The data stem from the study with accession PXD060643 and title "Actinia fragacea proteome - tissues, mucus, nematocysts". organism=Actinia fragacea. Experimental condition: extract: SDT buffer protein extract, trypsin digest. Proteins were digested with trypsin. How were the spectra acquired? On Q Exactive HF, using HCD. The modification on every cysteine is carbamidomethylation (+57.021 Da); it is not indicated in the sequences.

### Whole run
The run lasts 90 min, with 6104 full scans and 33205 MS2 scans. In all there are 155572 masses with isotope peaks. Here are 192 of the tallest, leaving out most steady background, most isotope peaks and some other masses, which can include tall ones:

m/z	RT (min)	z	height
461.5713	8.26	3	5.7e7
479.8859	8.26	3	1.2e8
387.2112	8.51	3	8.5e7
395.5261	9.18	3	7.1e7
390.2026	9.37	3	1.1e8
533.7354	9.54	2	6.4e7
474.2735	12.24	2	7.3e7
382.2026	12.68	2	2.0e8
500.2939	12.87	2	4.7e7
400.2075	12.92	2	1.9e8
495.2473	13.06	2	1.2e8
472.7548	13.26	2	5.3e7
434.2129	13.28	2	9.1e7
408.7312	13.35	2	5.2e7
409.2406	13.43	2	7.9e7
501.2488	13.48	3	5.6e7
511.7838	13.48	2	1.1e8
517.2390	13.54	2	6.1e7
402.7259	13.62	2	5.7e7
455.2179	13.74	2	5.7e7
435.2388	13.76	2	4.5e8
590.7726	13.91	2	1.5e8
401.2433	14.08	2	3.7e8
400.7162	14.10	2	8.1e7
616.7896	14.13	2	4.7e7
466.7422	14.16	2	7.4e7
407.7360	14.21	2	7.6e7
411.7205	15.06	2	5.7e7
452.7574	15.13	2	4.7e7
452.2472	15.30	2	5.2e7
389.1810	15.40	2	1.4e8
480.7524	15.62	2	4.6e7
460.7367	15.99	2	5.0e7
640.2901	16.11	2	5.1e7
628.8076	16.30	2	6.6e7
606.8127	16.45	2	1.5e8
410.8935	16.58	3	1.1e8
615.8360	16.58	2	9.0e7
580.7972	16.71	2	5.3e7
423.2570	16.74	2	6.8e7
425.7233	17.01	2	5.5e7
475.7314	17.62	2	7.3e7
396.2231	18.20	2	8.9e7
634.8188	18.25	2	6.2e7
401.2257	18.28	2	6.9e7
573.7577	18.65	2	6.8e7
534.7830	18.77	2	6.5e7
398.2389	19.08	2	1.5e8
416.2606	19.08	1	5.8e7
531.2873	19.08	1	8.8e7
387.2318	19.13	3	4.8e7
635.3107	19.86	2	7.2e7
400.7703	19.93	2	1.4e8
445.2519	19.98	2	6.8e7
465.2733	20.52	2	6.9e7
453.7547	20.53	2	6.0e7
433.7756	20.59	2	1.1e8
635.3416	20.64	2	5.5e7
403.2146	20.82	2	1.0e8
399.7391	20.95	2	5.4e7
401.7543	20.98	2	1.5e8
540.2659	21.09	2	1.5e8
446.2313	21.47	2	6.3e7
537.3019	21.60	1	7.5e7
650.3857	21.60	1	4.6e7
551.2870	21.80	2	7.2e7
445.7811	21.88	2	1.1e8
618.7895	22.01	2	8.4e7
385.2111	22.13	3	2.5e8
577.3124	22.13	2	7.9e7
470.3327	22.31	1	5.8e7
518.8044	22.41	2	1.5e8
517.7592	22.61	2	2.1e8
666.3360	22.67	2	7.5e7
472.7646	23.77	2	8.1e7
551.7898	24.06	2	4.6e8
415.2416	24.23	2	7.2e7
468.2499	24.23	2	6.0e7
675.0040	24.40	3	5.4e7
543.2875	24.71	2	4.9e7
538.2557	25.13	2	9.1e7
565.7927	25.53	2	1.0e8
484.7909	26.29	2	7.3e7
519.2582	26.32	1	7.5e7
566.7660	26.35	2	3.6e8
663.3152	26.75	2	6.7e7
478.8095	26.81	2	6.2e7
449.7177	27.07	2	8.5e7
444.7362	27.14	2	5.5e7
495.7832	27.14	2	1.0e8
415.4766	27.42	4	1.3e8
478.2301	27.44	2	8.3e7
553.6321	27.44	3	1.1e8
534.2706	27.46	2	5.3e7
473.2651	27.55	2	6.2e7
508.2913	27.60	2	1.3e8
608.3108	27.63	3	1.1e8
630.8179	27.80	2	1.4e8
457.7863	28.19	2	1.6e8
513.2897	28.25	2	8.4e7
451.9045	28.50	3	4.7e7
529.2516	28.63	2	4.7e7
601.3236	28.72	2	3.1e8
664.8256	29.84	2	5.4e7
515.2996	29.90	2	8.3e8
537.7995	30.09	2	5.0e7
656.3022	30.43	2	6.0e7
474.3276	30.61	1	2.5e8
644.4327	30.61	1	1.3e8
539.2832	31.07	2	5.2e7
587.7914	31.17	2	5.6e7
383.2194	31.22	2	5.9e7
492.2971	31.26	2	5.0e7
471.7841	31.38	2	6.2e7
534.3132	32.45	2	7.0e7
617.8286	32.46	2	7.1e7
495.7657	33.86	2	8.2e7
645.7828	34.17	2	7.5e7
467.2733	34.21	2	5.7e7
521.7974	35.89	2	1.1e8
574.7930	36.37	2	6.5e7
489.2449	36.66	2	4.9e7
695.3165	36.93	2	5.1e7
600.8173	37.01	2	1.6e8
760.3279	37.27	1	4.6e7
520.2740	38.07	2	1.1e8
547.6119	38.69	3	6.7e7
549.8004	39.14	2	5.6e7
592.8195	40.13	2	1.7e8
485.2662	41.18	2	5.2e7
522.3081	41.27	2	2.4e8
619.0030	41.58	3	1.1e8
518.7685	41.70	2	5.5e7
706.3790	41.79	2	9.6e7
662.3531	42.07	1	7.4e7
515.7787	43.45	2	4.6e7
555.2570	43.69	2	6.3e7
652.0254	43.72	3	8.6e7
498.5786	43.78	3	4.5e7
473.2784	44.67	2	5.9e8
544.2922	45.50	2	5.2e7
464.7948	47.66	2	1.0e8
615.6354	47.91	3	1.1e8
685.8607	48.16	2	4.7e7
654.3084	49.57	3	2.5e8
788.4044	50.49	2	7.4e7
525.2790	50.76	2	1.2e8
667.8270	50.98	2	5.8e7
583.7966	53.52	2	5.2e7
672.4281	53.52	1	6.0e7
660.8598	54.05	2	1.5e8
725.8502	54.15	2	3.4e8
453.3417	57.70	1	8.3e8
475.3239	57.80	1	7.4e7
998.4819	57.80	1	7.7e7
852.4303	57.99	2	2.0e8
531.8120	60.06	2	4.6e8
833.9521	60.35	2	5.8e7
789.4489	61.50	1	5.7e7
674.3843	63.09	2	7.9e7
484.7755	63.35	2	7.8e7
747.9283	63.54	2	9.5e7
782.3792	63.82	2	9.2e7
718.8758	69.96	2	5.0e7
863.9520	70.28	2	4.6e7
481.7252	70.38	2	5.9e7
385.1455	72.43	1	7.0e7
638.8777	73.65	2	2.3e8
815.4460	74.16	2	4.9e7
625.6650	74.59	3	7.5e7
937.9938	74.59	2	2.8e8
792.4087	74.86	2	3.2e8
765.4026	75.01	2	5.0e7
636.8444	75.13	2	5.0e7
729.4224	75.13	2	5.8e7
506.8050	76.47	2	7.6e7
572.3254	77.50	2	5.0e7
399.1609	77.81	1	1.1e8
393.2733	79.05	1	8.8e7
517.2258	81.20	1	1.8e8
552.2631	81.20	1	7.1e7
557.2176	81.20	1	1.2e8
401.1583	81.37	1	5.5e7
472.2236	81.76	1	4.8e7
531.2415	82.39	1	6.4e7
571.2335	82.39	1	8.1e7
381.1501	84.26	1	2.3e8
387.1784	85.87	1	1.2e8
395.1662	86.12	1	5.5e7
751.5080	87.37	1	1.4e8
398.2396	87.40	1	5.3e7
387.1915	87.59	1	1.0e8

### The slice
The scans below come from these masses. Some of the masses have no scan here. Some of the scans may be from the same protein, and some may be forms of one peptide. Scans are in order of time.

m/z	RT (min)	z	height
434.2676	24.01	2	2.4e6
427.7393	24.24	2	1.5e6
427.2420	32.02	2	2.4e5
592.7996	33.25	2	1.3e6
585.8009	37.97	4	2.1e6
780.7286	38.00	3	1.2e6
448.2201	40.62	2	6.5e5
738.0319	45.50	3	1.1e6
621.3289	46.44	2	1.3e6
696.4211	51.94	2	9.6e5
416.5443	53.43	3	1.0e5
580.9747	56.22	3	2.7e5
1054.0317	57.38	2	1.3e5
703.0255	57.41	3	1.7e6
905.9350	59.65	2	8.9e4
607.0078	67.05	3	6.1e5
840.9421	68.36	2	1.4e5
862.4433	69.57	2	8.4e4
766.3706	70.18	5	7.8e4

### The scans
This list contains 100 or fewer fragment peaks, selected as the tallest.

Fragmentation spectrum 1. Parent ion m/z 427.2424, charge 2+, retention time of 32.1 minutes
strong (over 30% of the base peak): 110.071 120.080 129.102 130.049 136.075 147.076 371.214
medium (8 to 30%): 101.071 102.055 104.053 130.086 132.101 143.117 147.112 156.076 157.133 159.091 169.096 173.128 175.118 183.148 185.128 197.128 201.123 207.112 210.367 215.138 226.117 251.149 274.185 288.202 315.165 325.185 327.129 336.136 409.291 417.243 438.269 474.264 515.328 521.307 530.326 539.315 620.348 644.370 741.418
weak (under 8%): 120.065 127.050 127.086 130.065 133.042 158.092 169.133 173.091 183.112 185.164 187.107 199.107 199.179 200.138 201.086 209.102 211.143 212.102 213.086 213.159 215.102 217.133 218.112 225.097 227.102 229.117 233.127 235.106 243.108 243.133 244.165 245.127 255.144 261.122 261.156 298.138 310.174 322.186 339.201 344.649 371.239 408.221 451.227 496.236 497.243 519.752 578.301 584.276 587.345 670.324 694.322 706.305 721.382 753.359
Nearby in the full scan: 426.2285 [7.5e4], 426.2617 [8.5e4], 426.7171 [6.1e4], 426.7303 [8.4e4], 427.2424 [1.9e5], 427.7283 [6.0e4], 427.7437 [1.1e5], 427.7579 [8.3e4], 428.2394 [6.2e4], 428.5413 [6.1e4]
Fragment ions: 147.076 (y1), 130.049 (y1-NH3), 539.315 (b5), 101.071 (imm. Q), 438.269 (b4), 521.307 (b5-H2O), 183.148 (a2), 315.165 (y3), 218.112 (y2), 211.143 (b2), 201.086 (y2-NH3), 339.201 (b3), 298.138 (y3-NH3)
Peptide: LPQVTPAQ
Chance of being right: 99%

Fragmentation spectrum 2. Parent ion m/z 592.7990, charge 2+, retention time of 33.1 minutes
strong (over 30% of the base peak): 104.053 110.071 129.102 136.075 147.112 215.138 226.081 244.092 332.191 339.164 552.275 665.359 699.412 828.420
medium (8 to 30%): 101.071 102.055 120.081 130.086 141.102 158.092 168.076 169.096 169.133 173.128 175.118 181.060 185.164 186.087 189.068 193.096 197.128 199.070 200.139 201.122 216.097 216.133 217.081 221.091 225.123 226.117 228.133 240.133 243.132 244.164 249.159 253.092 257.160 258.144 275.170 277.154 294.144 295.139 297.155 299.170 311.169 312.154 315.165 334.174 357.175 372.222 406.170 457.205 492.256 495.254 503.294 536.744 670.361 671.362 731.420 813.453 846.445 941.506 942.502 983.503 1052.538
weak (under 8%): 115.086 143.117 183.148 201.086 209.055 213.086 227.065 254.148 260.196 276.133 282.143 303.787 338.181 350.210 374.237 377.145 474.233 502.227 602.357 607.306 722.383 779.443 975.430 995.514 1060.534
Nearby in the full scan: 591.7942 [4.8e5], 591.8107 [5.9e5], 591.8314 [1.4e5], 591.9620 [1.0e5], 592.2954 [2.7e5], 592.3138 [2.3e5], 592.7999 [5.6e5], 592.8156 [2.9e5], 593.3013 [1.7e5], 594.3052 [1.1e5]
Fragment ions: 136.075 (imm. Y), 552.275 (y5), 244.092 (b2), 665.359 (y6), 129.102 (y1-H2O), 828.420 (y7), 226.081 (b2-H2O), 147.112 (y1), 332.191 (y3), 339.164 (b3-H2O), 102.055 (a1), 258.144 (y2-NH3), 101.071 (imm. Q), 130.086 (y1-NH3), 495.254 (y4), 357.175 (b3), 941.506 (y8), 275.170 (y2), 406.170 (int GYGQ), 334.174 (int YIG), 315.165 (y3-NH3), 216.097 (a2), 257.160 (y2-H2O), 227.065 (b2-NH3), 502.227 (b4-H2O)
Peptide: ENIYIGYGQK
Chance of being right: 99%

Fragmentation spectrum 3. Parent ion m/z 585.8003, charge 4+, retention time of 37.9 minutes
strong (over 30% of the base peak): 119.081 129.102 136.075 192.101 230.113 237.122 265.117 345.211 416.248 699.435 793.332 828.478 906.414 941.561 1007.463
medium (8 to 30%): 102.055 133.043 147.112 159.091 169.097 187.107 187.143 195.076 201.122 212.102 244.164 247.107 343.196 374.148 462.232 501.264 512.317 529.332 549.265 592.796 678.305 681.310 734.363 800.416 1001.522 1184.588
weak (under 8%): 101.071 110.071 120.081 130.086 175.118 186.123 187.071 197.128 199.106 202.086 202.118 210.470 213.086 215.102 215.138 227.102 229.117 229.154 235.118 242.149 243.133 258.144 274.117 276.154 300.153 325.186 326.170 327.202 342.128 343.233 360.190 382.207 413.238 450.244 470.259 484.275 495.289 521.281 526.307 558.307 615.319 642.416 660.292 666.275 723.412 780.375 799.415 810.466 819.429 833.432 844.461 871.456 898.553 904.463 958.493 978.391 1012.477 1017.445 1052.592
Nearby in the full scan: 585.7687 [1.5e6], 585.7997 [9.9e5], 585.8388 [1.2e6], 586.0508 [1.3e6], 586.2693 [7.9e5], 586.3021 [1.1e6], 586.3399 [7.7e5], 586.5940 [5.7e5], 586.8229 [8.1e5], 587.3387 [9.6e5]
Fragment ions: 906.414 (y16-NH3 2+), 129.102 (y1-H2O), 147.112 (y1), 512.317 (b5), 501.264 (y9 2+), 1001.522 (y9), 734.363 (y6), 187.107 (y3-NH3 2+), 133.043 (imm. C(cam)), 169.097 (b2-NH3), 102.055 (imm. E), 130.086 (y1-NH3), 723.412 (b7), 833.432 (y7), 495.289 (b5-NH3), 382.207 (b4-NH3), 904.463 (y8), 615.319 (y11 2+), 101.071 (imm. Q), 1012.477 (b9), 186.123 (b2)
Peptide: KGVNLPNCEVDLPAVSEQDKK
Chance of being right: 99%

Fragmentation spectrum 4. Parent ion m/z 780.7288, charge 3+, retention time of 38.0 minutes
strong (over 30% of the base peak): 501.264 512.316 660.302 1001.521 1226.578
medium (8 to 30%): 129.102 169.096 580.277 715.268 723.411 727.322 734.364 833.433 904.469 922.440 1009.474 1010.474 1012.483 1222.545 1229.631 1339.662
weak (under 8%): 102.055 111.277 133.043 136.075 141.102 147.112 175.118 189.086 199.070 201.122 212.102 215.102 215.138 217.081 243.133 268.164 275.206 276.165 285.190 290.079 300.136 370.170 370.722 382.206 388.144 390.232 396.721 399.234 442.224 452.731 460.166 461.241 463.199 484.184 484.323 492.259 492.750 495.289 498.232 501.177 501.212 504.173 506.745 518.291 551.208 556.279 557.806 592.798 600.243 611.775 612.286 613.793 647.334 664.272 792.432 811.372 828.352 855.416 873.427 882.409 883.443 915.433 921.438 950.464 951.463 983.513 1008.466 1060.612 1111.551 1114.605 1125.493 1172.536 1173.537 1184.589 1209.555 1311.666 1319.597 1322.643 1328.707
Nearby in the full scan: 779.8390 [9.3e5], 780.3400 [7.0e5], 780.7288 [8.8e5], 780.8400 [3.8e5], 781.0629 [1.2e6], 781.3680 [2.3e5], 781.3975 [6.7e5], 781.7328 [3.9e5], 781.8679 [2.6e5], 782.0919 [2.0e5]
Same neutral mass as scan 3, in a different charge state and at about the same time. The peaks in common include scan 3's b7, b9, y1, y6, y7, y8, y9 and y9 2+.
Fragment ions: 1001.521 (y9), 501.264 (y9 2+), 1226.578 (b11), 512.316 (b5), 715.268 (int PNCEVD), 1012.483 (b9), 734.364 (y6), 1339.662 (b12), 833.433 (y7), 904.469 (y8), 169.096 (b2-NH3), 1229.631 (y11), 723.411 (b7), 129.102 (y1-H2O), 495.289 (b5-NH3), 275.206 (y2), 506.745 (b9 2+), 883.443 (b8), 501.177 (int PNCE), 1114.605 (y10), 557.806 (y10 2+), 268.164 (b3-NH3), 613.793 (b11 2+), 442.224 (b8 2+), 102.055 (imm. E), 1111.551 (b10), 1328.707 (y12), 199.070 (int SE-H2O), 133.043 (imm. C(cam)), 983.513 (y9-H2O), 382.206 (b4-NH3), 147.112 (y1), 504.173 (int CEVD), 484.323 (a5), 518.291 (y4), 492.750 (y9-NH3 2+), 399.234 (b4), 600.243 (int PNCEV), 647.334 (y5), 217.081 (int SE), 189.086 (int SE-CO), 285.190 (b3), 290.079 (int CE), 498.232 (b9-NH3 2+), 1311.666 (y12-NH3), 215.102 (int VD), 460.166 (int SEQD), 492.259 (y9-H2O 2+), 1322.643 (b12-NH3), 556.279 (b10 2+), 390.232 (y3), 212.102 (int PN), 1209.555 (b11-NH3)
Peptide: KGVNLPNCEVDLPAVSEQDKK
Chance of being right: 99%
Further peaks fit a co-eluting peptide: ELPPDQAEYCIAR (2+), giving 175.118 (y1), 243.133 (b2), 811.372 (y6), 882.409 (y7), 1010.474 (y8), 1125.493 (y9), 1222.545 (y10), 1319.597 (y11)

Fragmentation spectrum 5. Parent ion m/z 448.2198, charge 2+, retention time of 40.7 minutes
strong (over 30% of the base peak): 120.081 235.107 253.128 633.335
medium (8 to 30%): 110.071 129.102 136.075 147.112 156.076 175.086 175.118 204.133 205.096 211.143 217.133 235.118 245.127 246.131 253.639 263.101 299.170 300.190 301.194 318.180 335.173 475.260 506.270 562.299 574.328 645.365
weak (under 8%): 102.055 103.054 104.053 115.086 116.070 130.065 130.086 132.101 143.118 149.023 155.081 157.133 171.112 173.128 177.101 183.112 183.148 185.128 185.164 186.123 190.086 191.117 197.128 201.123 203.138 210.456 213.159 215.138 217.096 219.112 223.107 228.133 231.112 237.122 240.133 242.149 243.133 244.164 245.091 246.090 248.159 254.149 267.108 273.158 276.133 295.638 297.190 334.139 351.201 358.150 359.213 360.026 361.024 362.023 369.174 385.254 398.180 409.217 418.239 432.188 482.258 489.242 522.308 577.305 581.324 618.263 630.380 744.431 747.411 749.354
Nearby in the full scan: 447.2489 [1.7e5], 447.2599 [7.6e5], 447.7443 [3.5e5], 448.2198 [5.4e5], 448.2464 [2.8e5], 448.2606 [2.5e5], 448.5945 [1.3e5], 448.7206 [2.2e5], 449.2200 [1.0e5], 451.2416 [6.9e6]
Fragment ions: 235.107 (a2), 120.081 (imm. F), 633.335 (y6), 263.101 (b2), 562.299 (y5), 335.173 (y3), 299.170 (int ALN), 204.133 (y2), 129.102 (y1-H2O), 147.112 (y1), 104.053 (imm. M), 130.086 (y1-NH3), 432.188 (y4-NH3), 334.139 (b3), 245.091 (b2-H2O), 186.123 (y2-H2O)
Peptide: DFALNMGK
Chance of being right: 95%

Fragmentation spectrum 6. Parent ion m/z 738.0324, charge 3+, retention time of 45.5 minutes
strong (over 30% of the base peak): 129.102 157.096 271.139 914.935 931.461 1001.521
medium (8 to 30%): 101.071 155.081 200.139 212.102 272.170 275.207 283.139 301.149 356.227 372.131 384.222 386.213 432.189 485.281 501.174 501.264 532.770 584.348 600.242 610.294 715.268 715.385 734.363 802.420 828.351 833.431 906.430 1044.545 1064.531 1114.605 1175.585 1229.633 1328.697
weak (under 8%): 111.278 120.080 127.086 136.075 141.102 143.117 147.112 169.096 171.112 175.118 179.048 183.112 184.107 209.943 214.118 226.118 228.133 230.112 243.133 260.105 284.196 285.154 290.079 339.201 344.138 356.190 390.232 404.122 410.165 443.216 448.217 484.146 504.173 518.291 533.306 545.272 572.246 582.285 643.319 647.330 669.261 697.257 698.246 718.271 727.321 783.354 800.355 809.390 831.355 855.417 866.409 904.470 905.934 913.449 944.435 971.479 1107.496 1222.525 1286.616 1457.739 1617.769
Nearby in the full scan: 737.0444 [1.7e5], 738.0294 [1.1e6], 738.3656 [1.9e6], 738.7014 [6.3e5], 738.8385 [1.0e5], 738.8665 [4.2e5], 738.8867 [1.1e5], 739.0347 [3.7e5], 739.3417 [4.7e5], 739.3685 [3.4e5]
Compared with scan 4, the neutral mass is about 128.09 Da lighter. Recurring here: that scan's y6, y7, y8, y9, y9 2+, y10, y11 and y12. Moved by the same mass: that scan's b3 to 157.096 (b2 here), b4 to 271.139 (b3 here), b5 to 384.222 (b4 here).
Fragment ions: 271.139 (b3), 1001.521 (y9), 914.935 (y16 2+), 129.102 (a2), 157.096 (b2), 715.268 (int PNCEVD), 200.139 (int NL-CO), 734.363 (y6), 501.264 (y9 2+), 1229.633 (y11), 501.174 (int PNCE), 356.227 (a4), 1114.605 (y10), 101.071 (imm. Q), 275.207 (y2), 600.242 (int PNCEV), 833.431 (y7), 372.131 (int PNC), 212.102 (int PN), 1328.697 (y12), 384.222 (b4), 906.430 (y16-NH3 2+), 904.470 (y8), 228.133 (int NL), 169.096 (int PA), 971.479 (y17 2+), 809.390 (y14 2+), 866.409 (y15 2+), 147.112 (y1), 171.112 (int AV), 390.232 (y3), 518.291 (y4), 1617.769 (y14), 905.934 (y16-H2O 2+), 647.330 (y5), 1457.739 (y13), 214.118 (int VN), 290.079 (int CE), 141.102 (int PA-CO), 504.173 (int CEVD), 184.107 (int PN-CO), 143.117 (int AV-CO), 404.122 (int NCE)
Peptide: GVNLPNCEVDLPAVSEQDKK
Chance of being right: 99%

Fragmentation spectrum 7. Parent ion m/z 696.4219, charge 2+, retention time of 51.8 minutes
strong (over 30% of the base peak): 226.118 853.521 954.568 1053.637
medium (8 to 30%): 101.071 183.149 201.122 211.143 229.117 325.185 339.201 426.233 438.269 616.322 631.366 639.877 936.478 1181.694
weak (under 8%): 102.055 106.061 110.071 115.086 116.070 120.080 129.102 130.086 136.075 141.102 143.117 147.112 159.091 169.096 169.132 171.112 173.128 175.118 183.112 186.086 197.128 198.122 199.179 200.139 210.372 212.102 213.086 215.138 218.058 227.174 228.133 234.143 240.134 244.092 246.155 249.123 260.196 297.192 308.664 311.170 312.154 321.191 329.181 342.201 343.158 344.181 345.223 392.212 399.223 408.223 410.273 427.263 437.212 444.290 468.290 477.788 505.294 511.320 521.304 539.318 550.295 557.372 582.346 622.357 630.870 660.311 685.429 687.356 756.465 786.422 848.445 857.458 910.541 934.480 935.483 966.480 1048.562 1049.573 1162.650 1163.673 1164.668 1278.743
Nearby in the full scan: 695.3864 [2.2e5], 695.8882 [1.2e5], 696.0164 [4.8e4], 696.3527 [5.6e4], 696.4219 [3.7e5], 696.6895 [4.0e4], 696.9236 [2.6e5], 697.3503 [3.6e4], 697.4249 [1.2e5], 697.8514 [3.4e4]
Compared with scan 1, this peptide measures about 538.36 Da heavier. Recurring here: scan 1's b2, b3, b4 and b5. Moved by the same mass: that scan's y1 to 685.429 (y6 here), y2 to 756.465 (y7 here), y3 to 853.521 (y8 here).
Fragment ions: 853.521 (y8), 954.568 (y9), 1053.637 (y10), 226.118 (int PQ), 639.877 (y12 2+), 101.071 (imm. Q), 325.185 (int PQV), 1181.694 (y11), 201.122 (int VT), 339.201 (b3), 183.149 (a2), 426.233 (int PQVT), 438.269 (b4), 211.143 (b2), 631.366 (y12-NH3 2+), 410.273 (a4), 175.118 (y1), 321.191 (b3-H2O), 427.263 (y8 2+), 228.133 (int QV), 539.318 (b5), 200.139 (int QV-CO), 521.304 (b5-H2O), 173.128 (int VT-CO), 1164.668 (y11-NH3), 756.465 (y7), 685.429 (y6), 198.122 (int PQ-CO), 557.372 (y5), 171.112 (int VA), 582.346 (y11-H2O 2+), 329.181 (int QVT), 1278.743 (y12), 444.290 (y4), 477.788 (y9 2+), 169.096 (int PA), 630.870 (y12-H2O 2+), 311.170 (int QVT-H2O), 183.112 (int VT-H2O), 345.223 (y3), 511.320 (a5), 143.117 (int VA-CO), 246.155 (y2), 141.102 (int PA-CO)
Peptide: LPQVTPAQLVVAR
Chance of being right: 99%

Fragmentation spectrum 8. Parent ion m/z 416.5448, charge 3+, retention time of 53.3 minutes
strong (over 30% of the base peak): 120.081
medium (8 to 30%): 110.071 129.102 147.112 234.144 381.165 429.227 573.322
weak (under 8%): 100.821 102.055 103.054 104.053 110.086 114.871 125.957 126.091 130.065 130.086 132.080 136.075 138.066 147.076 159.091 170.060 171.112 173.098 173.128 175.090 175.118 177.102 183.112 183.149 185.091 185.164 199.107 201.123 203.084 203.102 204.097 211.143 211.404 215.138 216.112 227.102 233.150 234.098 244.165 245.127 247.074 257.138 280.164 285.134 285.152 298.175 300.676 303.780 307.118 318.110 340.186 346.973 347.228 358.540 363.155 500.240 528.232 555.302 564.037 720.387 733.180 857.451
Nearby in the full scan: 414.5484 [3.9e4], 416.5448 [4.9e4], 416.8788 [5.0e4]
Fragment ions: 120.081 (imm. F), 110.071 (imm. H), 129.102 (y1-H2O), 573.322 (y5), 147.112 (y1), 429.227 (y7 2+), 234.144 (y2), 381.165 (int GWH), 528.232 (b4), 227.102 (int PE), 130.086 (y1-NH3), 720.387 (y6), 285.134 (int HF), 201.123 (int LS), 183.112 (int LS-H2O), 500.240 (a4), 347.228 (y3), 257.138 (int HF-CO), 177.102 (a2), 102.055 (imm. E), 159.091 (imm. W), 245.127 (int FP), 857.451 (y7), 199.107 (int PE-CO), 340.186 (int PEL), 173.128 (int LS-CO)
Peptide: FGWHFPELSK
Chance of being right: 99%

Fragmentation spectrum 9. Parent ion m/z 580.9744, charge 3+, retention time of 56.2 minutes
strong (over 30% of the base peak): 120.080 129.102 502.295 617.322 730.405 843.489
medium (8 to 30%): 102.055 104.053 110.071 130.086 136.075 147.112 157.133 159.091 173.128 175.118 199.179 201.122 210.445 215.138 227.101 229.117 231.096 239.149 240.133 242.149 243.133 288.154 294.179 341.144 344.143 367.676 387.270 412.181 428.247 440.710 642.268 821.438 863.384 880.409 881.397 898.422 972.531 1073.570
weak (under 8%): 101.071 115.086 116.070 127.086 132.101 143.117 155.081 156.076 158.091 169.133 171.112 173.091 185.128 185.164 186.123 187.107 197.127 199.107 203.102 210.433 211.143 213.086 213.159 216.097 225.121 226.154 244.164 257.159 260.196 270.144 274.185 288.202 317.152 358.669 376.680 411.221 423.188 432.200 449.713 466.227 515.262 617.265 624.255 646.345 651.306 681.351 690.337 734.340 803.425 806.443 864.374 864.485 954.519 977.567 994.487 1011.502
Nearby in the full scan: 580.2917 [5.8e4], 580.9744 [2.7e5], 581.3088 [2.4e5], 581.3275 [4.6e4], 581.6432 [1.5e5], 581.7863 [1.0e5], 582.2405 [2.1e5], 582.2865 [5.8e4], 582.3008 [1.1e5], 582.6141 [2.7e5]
Fragment ions: 730.405 (y6), 617.322 (y5), 843.489 (y7), 502.295 (y4), 120.080 (b2-H2O 2+), 972.531 (y8), 387.270 (y3), 175.118 (y1), 201.122 (int LD-CO), 102.055 (imm. E), 215.138 (int EL-CO), 898.422 (b8), 229.117 (int LD), 881.397 (b8-NH3), 240.133 (b2-NH3), 239.149 (b2-H2O), 231.096 (int TE), 341.144 (int PEN), 344.143 (int LDD), 227.101 (int PE), 642.268 (int PENATE), 880.409 (b8-H2O), 440.710 (b8-H2O 2+), 243.133 (int EL), 412.181 (int PENA), 1073.570 (y9), 185.164 (int LV-CO), 155.081 (int AT-H2O), 449.713 (b8 2+), 954.519 (y8-H2O), 199.107 (int PE-CO), 226.154 (int KP), 158.091 (y1-NH3), 651.306 (b6-NH3), 101.071 (a1), 257.159 (b2), 203.102 (int TE-CO), 213.086 (int TE-H2O), 994.487 (b9-NH3), 376.680 (b7-NH3 2+), 1011.502 (b9), 173.091 (int AT), 225.121 (int EL-H2O), 466.227 (b4-NH3), 274.185 (y2), 213.159 (int LV)
Peptide: QKPENATELLDDLVR
Chance of being right: 99%

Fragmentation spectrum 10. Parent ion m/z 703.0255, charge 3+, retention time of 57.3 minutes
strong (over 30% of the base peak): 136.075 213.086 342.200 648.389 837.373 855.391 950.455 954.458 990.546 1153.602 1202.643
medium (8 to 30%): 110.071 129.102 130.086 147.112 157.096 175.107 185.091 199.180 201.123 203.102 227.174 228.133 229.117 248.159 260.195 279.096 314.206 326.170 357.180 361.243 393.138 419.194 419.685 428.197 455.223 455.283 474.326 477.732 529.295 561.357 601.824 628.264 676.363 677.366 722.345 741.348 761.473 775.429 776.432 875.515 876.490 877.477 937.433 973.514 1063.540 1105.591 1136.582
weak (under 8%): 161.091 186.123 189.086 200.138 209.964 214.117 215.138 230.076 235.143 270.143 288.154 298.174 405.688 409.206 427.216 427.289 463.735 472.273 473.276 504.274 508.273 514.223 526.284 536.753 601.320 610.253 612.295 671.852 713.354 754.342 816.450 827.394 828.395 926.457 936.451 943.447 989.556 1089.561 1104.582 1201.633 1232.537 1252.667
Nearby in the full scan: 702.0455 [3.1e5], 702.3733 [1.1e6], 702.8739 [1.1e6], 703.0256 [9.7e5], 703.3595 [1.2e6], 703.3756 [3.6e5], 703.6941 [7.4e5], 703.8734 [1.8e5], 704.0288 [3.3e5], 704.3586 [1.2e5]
Fragment ions: 136.075 (imm. Y), 855.391 (b8), 648.389 (y6), 990.546 (y9), 954.458 (b9), 837.373 (b8-H2O), 1153.602 (y10), 741.348 (b7), 130.086 (y1-NH3), 875.515 (y8), 147.112 (y1), 248.159 (y2), 361.243 (y3), 428.197 (b8 2+), 561.357 (y5), 761.473 (y7), 201.123 (int LS), 477.732 (b9 2+), 129.102 (y1-H2O), 279.096 (int YD), 628.264 (b6), 199.180 (int IL-CO), 228.133 (int NL), 419.685 (b8-NH3 2+), 973.514 (y9-NH3), 474.326 (y4), 227.174 (int IL), 393.138 (int YDN), 937.433 (b9-NH3), 1136.582 (y10-NH3), 110.071 (imm. H), 419.194 (b8-H2O 2+), 314.206 (int SIL), 186.123 (int NV-CO), 215.138 (int LT), 514.223 (b5), 230.076 (int DN), 926.457 (a9), 610.253 (b6-H2O), 270.143 (int LSS-H2O), 288.154 (int LSS), 200.138 (int NL-CO), 189.086 (b2), 713.354 (a7), 1232.537 (b11), 161.091 (a2), 1252.667 (y11), 936.451 (b9-H2O), 214.117 (int NV), 828.395 (a8 iso1), 827.394 (a8)
Peptide: TSTHSNLNVYDNLSSILTK
Chance of being right: 99%

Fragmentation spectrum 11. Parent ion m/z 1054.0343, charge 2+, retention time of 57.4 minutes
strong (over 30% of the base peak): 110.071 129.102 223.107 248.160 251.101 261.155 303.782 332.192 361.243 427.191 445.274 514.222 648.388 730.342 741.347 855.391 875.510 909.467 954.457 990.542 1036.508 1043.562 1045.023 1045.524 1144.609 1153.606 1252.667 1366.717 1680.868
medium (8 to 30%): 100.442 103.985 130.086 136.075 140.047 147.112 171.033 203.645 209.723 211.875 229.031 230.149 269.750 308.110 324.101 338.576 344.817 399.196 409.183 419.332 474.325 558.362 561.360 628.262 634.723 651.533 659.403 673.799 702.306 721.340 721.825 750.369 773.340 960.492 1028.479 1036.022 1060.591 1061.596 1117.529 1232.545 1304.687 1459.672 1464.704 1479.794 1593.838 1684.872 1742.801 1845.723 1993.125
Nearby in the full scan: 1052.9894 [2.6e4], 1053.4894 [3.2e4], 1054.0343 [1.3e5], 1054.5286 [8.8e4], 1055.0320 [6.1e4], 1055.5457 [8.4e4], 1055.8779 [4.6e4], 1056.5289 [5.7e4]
Same neutral mass as scan 10, at another charge and at about the same time. Shared peaks include scan 10's y3, y4, y5, y6, y8, y9, y10 and y11.
Fragment ions: 1153.606 (y10), 1045.524 (prec-NH3 2+), 954.457 (b9), 1366.717 (y12), 361.243 (y3), 248.160 (y2), 1680.868 (y15), 110.071 (imm. H), 1045.023 (prec-H2O 2+), 875.510 (y8), 427.191 (b4), 909.467 (y16 2+), 514.222 (b5), 648.388 (y6), 855.391 (b8), 741.347 (b7), 129.102 (y1-H2O), 730.342 (b13 2+), 1252.667 (y11), 990.542 (y9), 1593.838 (y14), 628.262 (b6), 1479.794 (y13), 147.112 (y1), 136.075 (imm. Y), 1232.545 (b11), 673.799 (b12 2+), 561.360 (y5), 1117.529 (b10), 409.183 (b4-H2O), 399.196 (a4), 1459.672 (b13), 230.149 (y2-H2O), 721.340 (b13-H2O 2+), 721.825 (b13-NH3 2+), 130.086 (y1-NH3), 474.325 (y4)
Peptide: TSTHSNLNVYDNLSSILTK
Chance of being right: 99%

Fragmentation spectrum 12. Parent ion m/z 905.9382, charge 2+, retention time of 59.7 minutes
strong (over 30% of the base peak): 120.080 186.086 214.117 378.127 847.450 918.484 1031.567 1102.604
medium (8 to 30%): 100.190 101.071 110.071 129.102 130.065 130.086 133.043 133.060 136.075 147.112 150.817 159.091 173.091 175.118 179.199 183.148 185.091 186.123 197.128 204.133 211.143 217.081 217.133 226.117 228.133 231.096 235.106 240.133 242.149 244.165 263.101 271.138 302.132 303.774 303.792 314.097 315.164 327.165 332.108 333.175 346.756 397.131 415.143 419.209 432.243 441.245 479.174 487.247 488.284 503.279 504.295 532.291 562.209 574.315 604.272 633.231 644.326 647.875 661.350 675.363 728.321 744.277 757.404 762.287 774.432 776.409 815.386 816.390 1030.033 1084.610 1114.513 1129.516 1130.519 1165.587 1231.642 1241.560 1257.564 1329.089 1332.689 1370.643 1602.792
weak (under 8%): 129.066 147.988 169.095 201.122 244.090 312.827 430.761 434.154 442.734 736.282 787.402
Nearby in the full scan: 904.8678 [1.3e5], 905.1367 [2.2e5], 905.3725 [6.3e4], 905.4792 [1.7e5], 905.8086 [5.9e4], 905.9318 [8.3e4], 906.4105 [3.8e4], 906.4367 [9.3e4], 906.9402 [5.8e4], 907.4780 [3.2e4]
Fragment ions: 918.484 (y10), 120.080 (imm. F), 847.450 (y9), 1031.567 (y11), 1102.604 (y12), 378.127 (b3), 776.409 (y8), 129.102 (y1-H2O), 675.363 (y7), 503.279 (y5), 432.243 (y4), 147.112 (y1), 1231.642 (y13), 204.133 (y2), 333.175 (y3), 242.149 (int AAV), 762.287 (b7-H2O), 302.132 (int TEA), 315.164 (y3-H2O), 217.081 (int DT), 574.315 (y6), 263.101 (b2), 1332.689 (y14), 479.174 (b4), 231.096 (int TE), 130.086 (y1-NH3), 186.123 (y2-H2O), 562.209 (b5-H2O), 314.097 (int DDT-H2O), 332.108 (int DDT), 235.106 (a2), 173.091 (int AT)
Peptide: FDDTTEALAATTAAVEGK
Chance of being right: 99%

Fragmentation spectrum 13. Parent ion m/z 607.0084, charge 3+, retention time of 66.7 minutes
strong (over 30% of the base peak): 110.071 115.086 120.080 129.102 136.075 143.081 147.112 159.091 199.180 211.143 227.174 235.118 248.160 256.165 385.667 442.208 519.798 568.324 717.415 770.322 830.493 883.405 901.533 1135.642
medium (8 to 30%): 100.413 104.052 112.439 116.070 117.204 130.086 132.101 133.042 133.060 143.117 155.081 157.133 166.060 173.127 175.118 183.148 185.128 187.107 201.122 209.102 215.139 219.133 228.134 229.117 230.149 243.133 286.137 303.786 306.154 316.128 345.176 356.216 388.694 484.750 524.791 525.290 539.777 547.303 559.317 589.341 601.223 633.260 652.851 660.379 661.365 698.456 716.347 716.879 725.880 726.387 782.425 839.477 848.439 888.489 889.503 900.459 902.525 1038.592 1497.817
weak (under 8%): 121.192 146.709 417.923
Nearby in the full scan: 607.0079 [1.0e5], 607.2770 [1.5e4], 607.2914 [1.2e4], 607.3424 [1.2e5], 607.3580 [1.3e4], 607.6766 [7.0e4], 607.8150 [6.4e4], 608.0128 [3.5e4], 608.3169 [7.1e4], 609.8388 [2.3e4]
Fragment ions: -
Peptide: no reliable match

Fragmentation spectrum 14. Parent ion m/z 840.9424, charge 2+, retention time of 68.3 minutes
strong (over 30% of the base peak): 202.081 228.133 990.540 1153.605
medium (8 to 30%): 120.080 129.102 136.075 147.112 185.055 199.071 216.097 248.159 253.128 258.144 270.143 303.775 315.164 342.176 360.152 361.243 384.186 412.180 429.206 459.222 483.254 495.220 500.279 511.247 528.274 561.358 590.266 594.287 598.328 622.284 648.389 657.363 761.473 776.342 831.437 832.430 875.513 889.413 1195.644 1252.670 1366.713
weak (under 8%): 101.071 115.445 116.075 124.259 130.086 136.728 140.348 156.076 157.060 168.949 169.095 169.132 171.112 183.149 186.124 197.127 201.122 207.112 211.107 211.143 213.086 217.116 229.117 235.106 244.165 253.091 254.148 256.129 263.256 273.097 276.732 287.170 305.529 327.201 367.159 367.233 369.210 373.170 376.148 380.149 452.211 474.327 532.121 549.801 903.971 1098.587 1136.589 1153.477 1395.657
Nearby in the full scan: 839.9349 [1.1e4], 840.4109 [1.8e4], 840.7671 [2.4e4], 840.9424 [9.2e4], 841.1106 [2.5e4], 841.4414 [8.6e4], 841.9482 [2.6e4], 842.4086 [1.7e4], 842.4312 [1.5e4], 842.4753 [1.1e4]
Relative to scan 11, this peptide measures about 426.18 Da lighter. The peaks in common include scan 11's y4, y5, y6, y8, y9, y10, y11 and y12. Moved by the same mass: that scan's b6 to 202.081 (b2 here), b7 to 315.164 (b3 here), b8 to 429.206 (b4 here), b9 to 528.274 (b5 here).
Fragment ions: 1153.605 (y10), 202.081 (b2), 990.540 (y9), 228.133 (int NL), 528.274 (b5), 1252.670 (y11), 315.164 (b3), 1366.713 (y12), 875.513 (y8), 648.389 (y6), 412.180 (b4-NH3), 136.075 (imm. Y), 429.206 (b4), 511.247 (b5-NH3), 248.159 (y2), 147.112 (y1), 361.243 (y3), 561.358 (y5), 832.430 (prec-NH3 2+), 129.102 (y1-H2O), 761.473 (y7), 500.279 (a5), 342.176 (int NLN), 185.055 (b2-NH3), 474.327 (y4), 327.201 (int LNV), 201.122 (int LS), 130.086 (y1-NH3), 287.170 (a3)
Peptide: SNLNVYDNLSSILTK
Chance of being right: 99%

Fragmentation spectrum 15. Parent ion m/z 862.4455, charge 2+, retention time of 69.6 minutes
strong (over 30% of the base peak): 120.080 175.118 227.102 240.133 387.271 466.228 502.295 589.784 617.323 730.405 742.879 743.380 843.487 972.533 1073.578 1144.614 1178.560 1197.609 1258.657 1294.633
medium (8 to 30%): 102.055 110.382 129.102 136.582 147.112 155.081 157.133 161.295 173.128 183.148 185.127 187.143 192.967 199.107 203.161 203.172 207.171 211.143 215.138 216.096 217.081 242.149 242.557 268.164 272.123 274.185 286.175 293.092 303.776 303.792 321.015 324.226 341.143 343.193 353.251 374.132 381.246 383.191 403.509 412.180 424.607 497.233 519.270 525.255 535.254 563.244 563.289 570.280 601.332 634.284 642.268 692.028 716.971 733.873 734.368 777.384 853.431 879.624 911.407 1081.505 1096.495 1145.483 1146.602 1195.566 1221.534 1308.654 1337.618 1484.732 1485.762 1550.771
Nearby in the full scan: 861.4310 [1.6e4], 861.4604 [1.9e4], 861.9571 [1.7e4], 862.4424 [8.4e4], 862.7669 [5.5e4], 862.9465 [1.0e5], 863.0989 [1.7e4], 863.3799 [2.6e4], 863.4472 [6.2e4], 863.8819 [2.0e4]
Against scan 9, this peptide measures about 17.02 Da lighter. Shared peaks include scan 9's y2, y3, y4, y5, y6, y7, y8 and y9. Moved by the same mass: that scan's b2 to 240.133.
Fragment ions: 1073.578 (y9), 743.380 (y13 2+ iso1), 972.533 (y8), 730.405 (y6), 1144.614 (y10), 742.879 (y13 2+), 1258.657 (y11), 617.323 (y5), 843.487 (y7), 387.271 (y3), 240.133 (b2), 502.295 (y4), 227.102 (int PE), 175.118 (y1), 466.228 (b4), 341.143 (int PEN), 853.431 (prec-H2O 2+), 412.180 (int PENA), 199.107 (int PE-CO), 563.244 (b5-NH3), 1337.618 (b12), 734.368 (y13-NH3 2+), 733.873 (y13-H2O 2+), 634.284 (b6-NH3), 102.055 (imm. E), 642.268 (int PENATE), 274.185 (y2)
Peptide: [-17.0265]-QKPENATELLDDLVR
Chance of being right: 99%

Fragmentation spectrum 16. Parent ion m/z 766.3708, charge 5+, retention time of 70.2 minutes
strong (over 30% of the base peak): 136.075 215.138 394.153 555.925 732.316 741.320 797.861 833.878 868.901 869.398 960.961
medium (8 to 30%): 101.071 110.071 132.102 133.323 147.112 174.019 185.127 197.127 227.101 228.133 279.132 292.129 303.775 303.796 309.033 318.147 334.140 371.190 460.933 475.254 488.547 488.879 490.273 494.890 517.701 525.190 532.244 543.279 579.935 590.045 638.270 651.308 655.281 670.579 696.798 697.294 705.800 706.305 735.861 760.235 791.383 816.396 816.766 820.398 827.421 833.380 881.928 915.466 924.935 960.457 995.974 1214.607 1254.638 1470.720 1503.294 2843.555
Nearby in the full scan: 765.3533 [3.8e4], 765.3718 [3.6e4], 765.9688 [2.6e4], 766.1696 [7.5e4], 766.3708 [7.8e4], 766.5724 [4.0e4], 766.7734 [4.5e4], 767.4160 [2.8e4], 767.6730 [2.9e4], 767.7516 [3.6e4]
Fragment ions: 741.320 (b14 2+), 555.925 (b16 3+), 732.316 (b14-H2O 2+), 869.398 (b17 2+ iso1), 833.878 (b16 2+ iso1), 797.861 (b15 2+), 868.901 (b17 2+), 136.075 (imm. Y), 215.138 (int LT), 960.961 (y18 2+ iso1), 697.294 (b13-NH3 2+), 833.380 (b16 2+), 995.974 (y19 2+), 706.305 (b6-H2O), 924.935 (y17 2+), 705.800 (b13 2+), 960.457 (y18 2+), 371.190 (int ADAI), 915.466 (y8), 1214.607 (y11), 816.396 (y7), 696.798 (b13-H2O 2+), 101.071 (imm. Q), 791.383 (y15-NH3 2+), 655.281 (b12 2+), 1470.720 (y14), 735.861 (y14 2+), 110.071 (imm. H), 543.279 (y5), 147.112 (y1), 292.129 (int YQ), 197.127 (int LT-H2O), 532.244 (b15 3+), 185.127 (int AI)
Peptide: HSMDRPADAQEATAIAAVAASYQANADAIVCLTHTGK picked at isotope +2
Chance of being right: 90%

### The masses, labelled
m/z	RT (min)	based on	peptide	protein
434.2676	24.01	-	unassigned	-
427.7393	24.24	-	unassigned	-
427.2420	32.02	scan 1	LPQVTPAQ	Radial spoke head protein 4 homolog A-like (A0A6P8IN16)
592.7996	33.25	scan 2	ENIYIGYGQK	Radial spoke head protein 4 homolog A-like (A0A6P8IN16)
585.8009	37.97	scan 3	KGVNLPNCEVDLPAVSEQDKK	Pyruvate kinase (A0A6P8I9C5)
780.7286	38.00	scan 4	KGVNLPNCEVDLPAVSEQDKK	Pyruvate kinase (A0A6P8I9C5)
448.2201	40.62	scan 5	DFALNMGK	Pyruvate kinase (A0A6P8I9C5)
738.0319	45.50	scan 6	GVNLPNCEVDLPAVSEQDKK	Pyruvate kinase (A0A6P8I9C5)
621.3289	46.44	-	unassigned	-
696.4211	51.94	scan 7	LPQVTPAQLVVAR	Radial spoke head protein 4 homolog A-like (A0A6P8IN16)
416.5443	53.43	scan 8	FGWHFPELSK	Nucleolar protein 58 (A0A6P8HWL4)
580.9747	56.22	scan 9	QKPENATELLDDLVR	Radial spoke head protein 4 homolog A-like (A0A6P8IN16)
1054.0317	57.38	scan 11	TSTHSNLNVYDNLSSILTK	Radial spoke head protein 4 homolog A-like (A0A6P8IN16)
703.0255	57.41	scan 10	TSTHSNLNVYDNLSSILTK	Radial spoke head protein 4 homolog A-like (A0A6P8IN16)
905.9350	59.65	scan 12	FDDTTEALAATTAAVEGK	Nucleolar protein 58 (A0A6P8HWL4)
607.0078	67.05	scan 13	unassigned	-
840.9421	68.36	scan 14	SNLNVYDNLSSILTK	Radial spoke head protein 4 homolog A-like (A0A6P8IN16)
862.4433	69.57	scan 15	[-17.0265]-QKPENATELLDDLVR	Radial spoke head protein 4 homolog A-like (A0A6P8IN16)
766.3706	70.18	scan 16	HSMDRPADAQEATAIAAVAASYQANADAIVCLTHTGK picked at isotope +2	Pyruvate kinase (A0A6P8I9C5)

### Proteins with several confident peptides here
- Scans 1, 2, 7, 9, 10, 11, 14 and 15: 6 peptides of Radial spoke head protein 4 homolog A-like (LOC116302714, A0A6P8IN16, Actinia tenebrosa). These scans cover residues 27-45, 49-63, 265-277 and 465-474 of its 536 residues.
- Scans 3, 4, 5, 6 and 16: 4 peptides of Pyruvate kinase (LOC116300021, A0A6P8I9C5, Actinia tenebrosa). These scans cover residues 205-225, 398-434 and 489-496 of its 553 residues.
- Scans 8 and 12: 2 peptides of Nucleolar protein 58 (LOC116295942, A0A6P8HWL4, Actinia tenebrosa). These scans cover residues 50-67 and 188-197 of its 523 residues.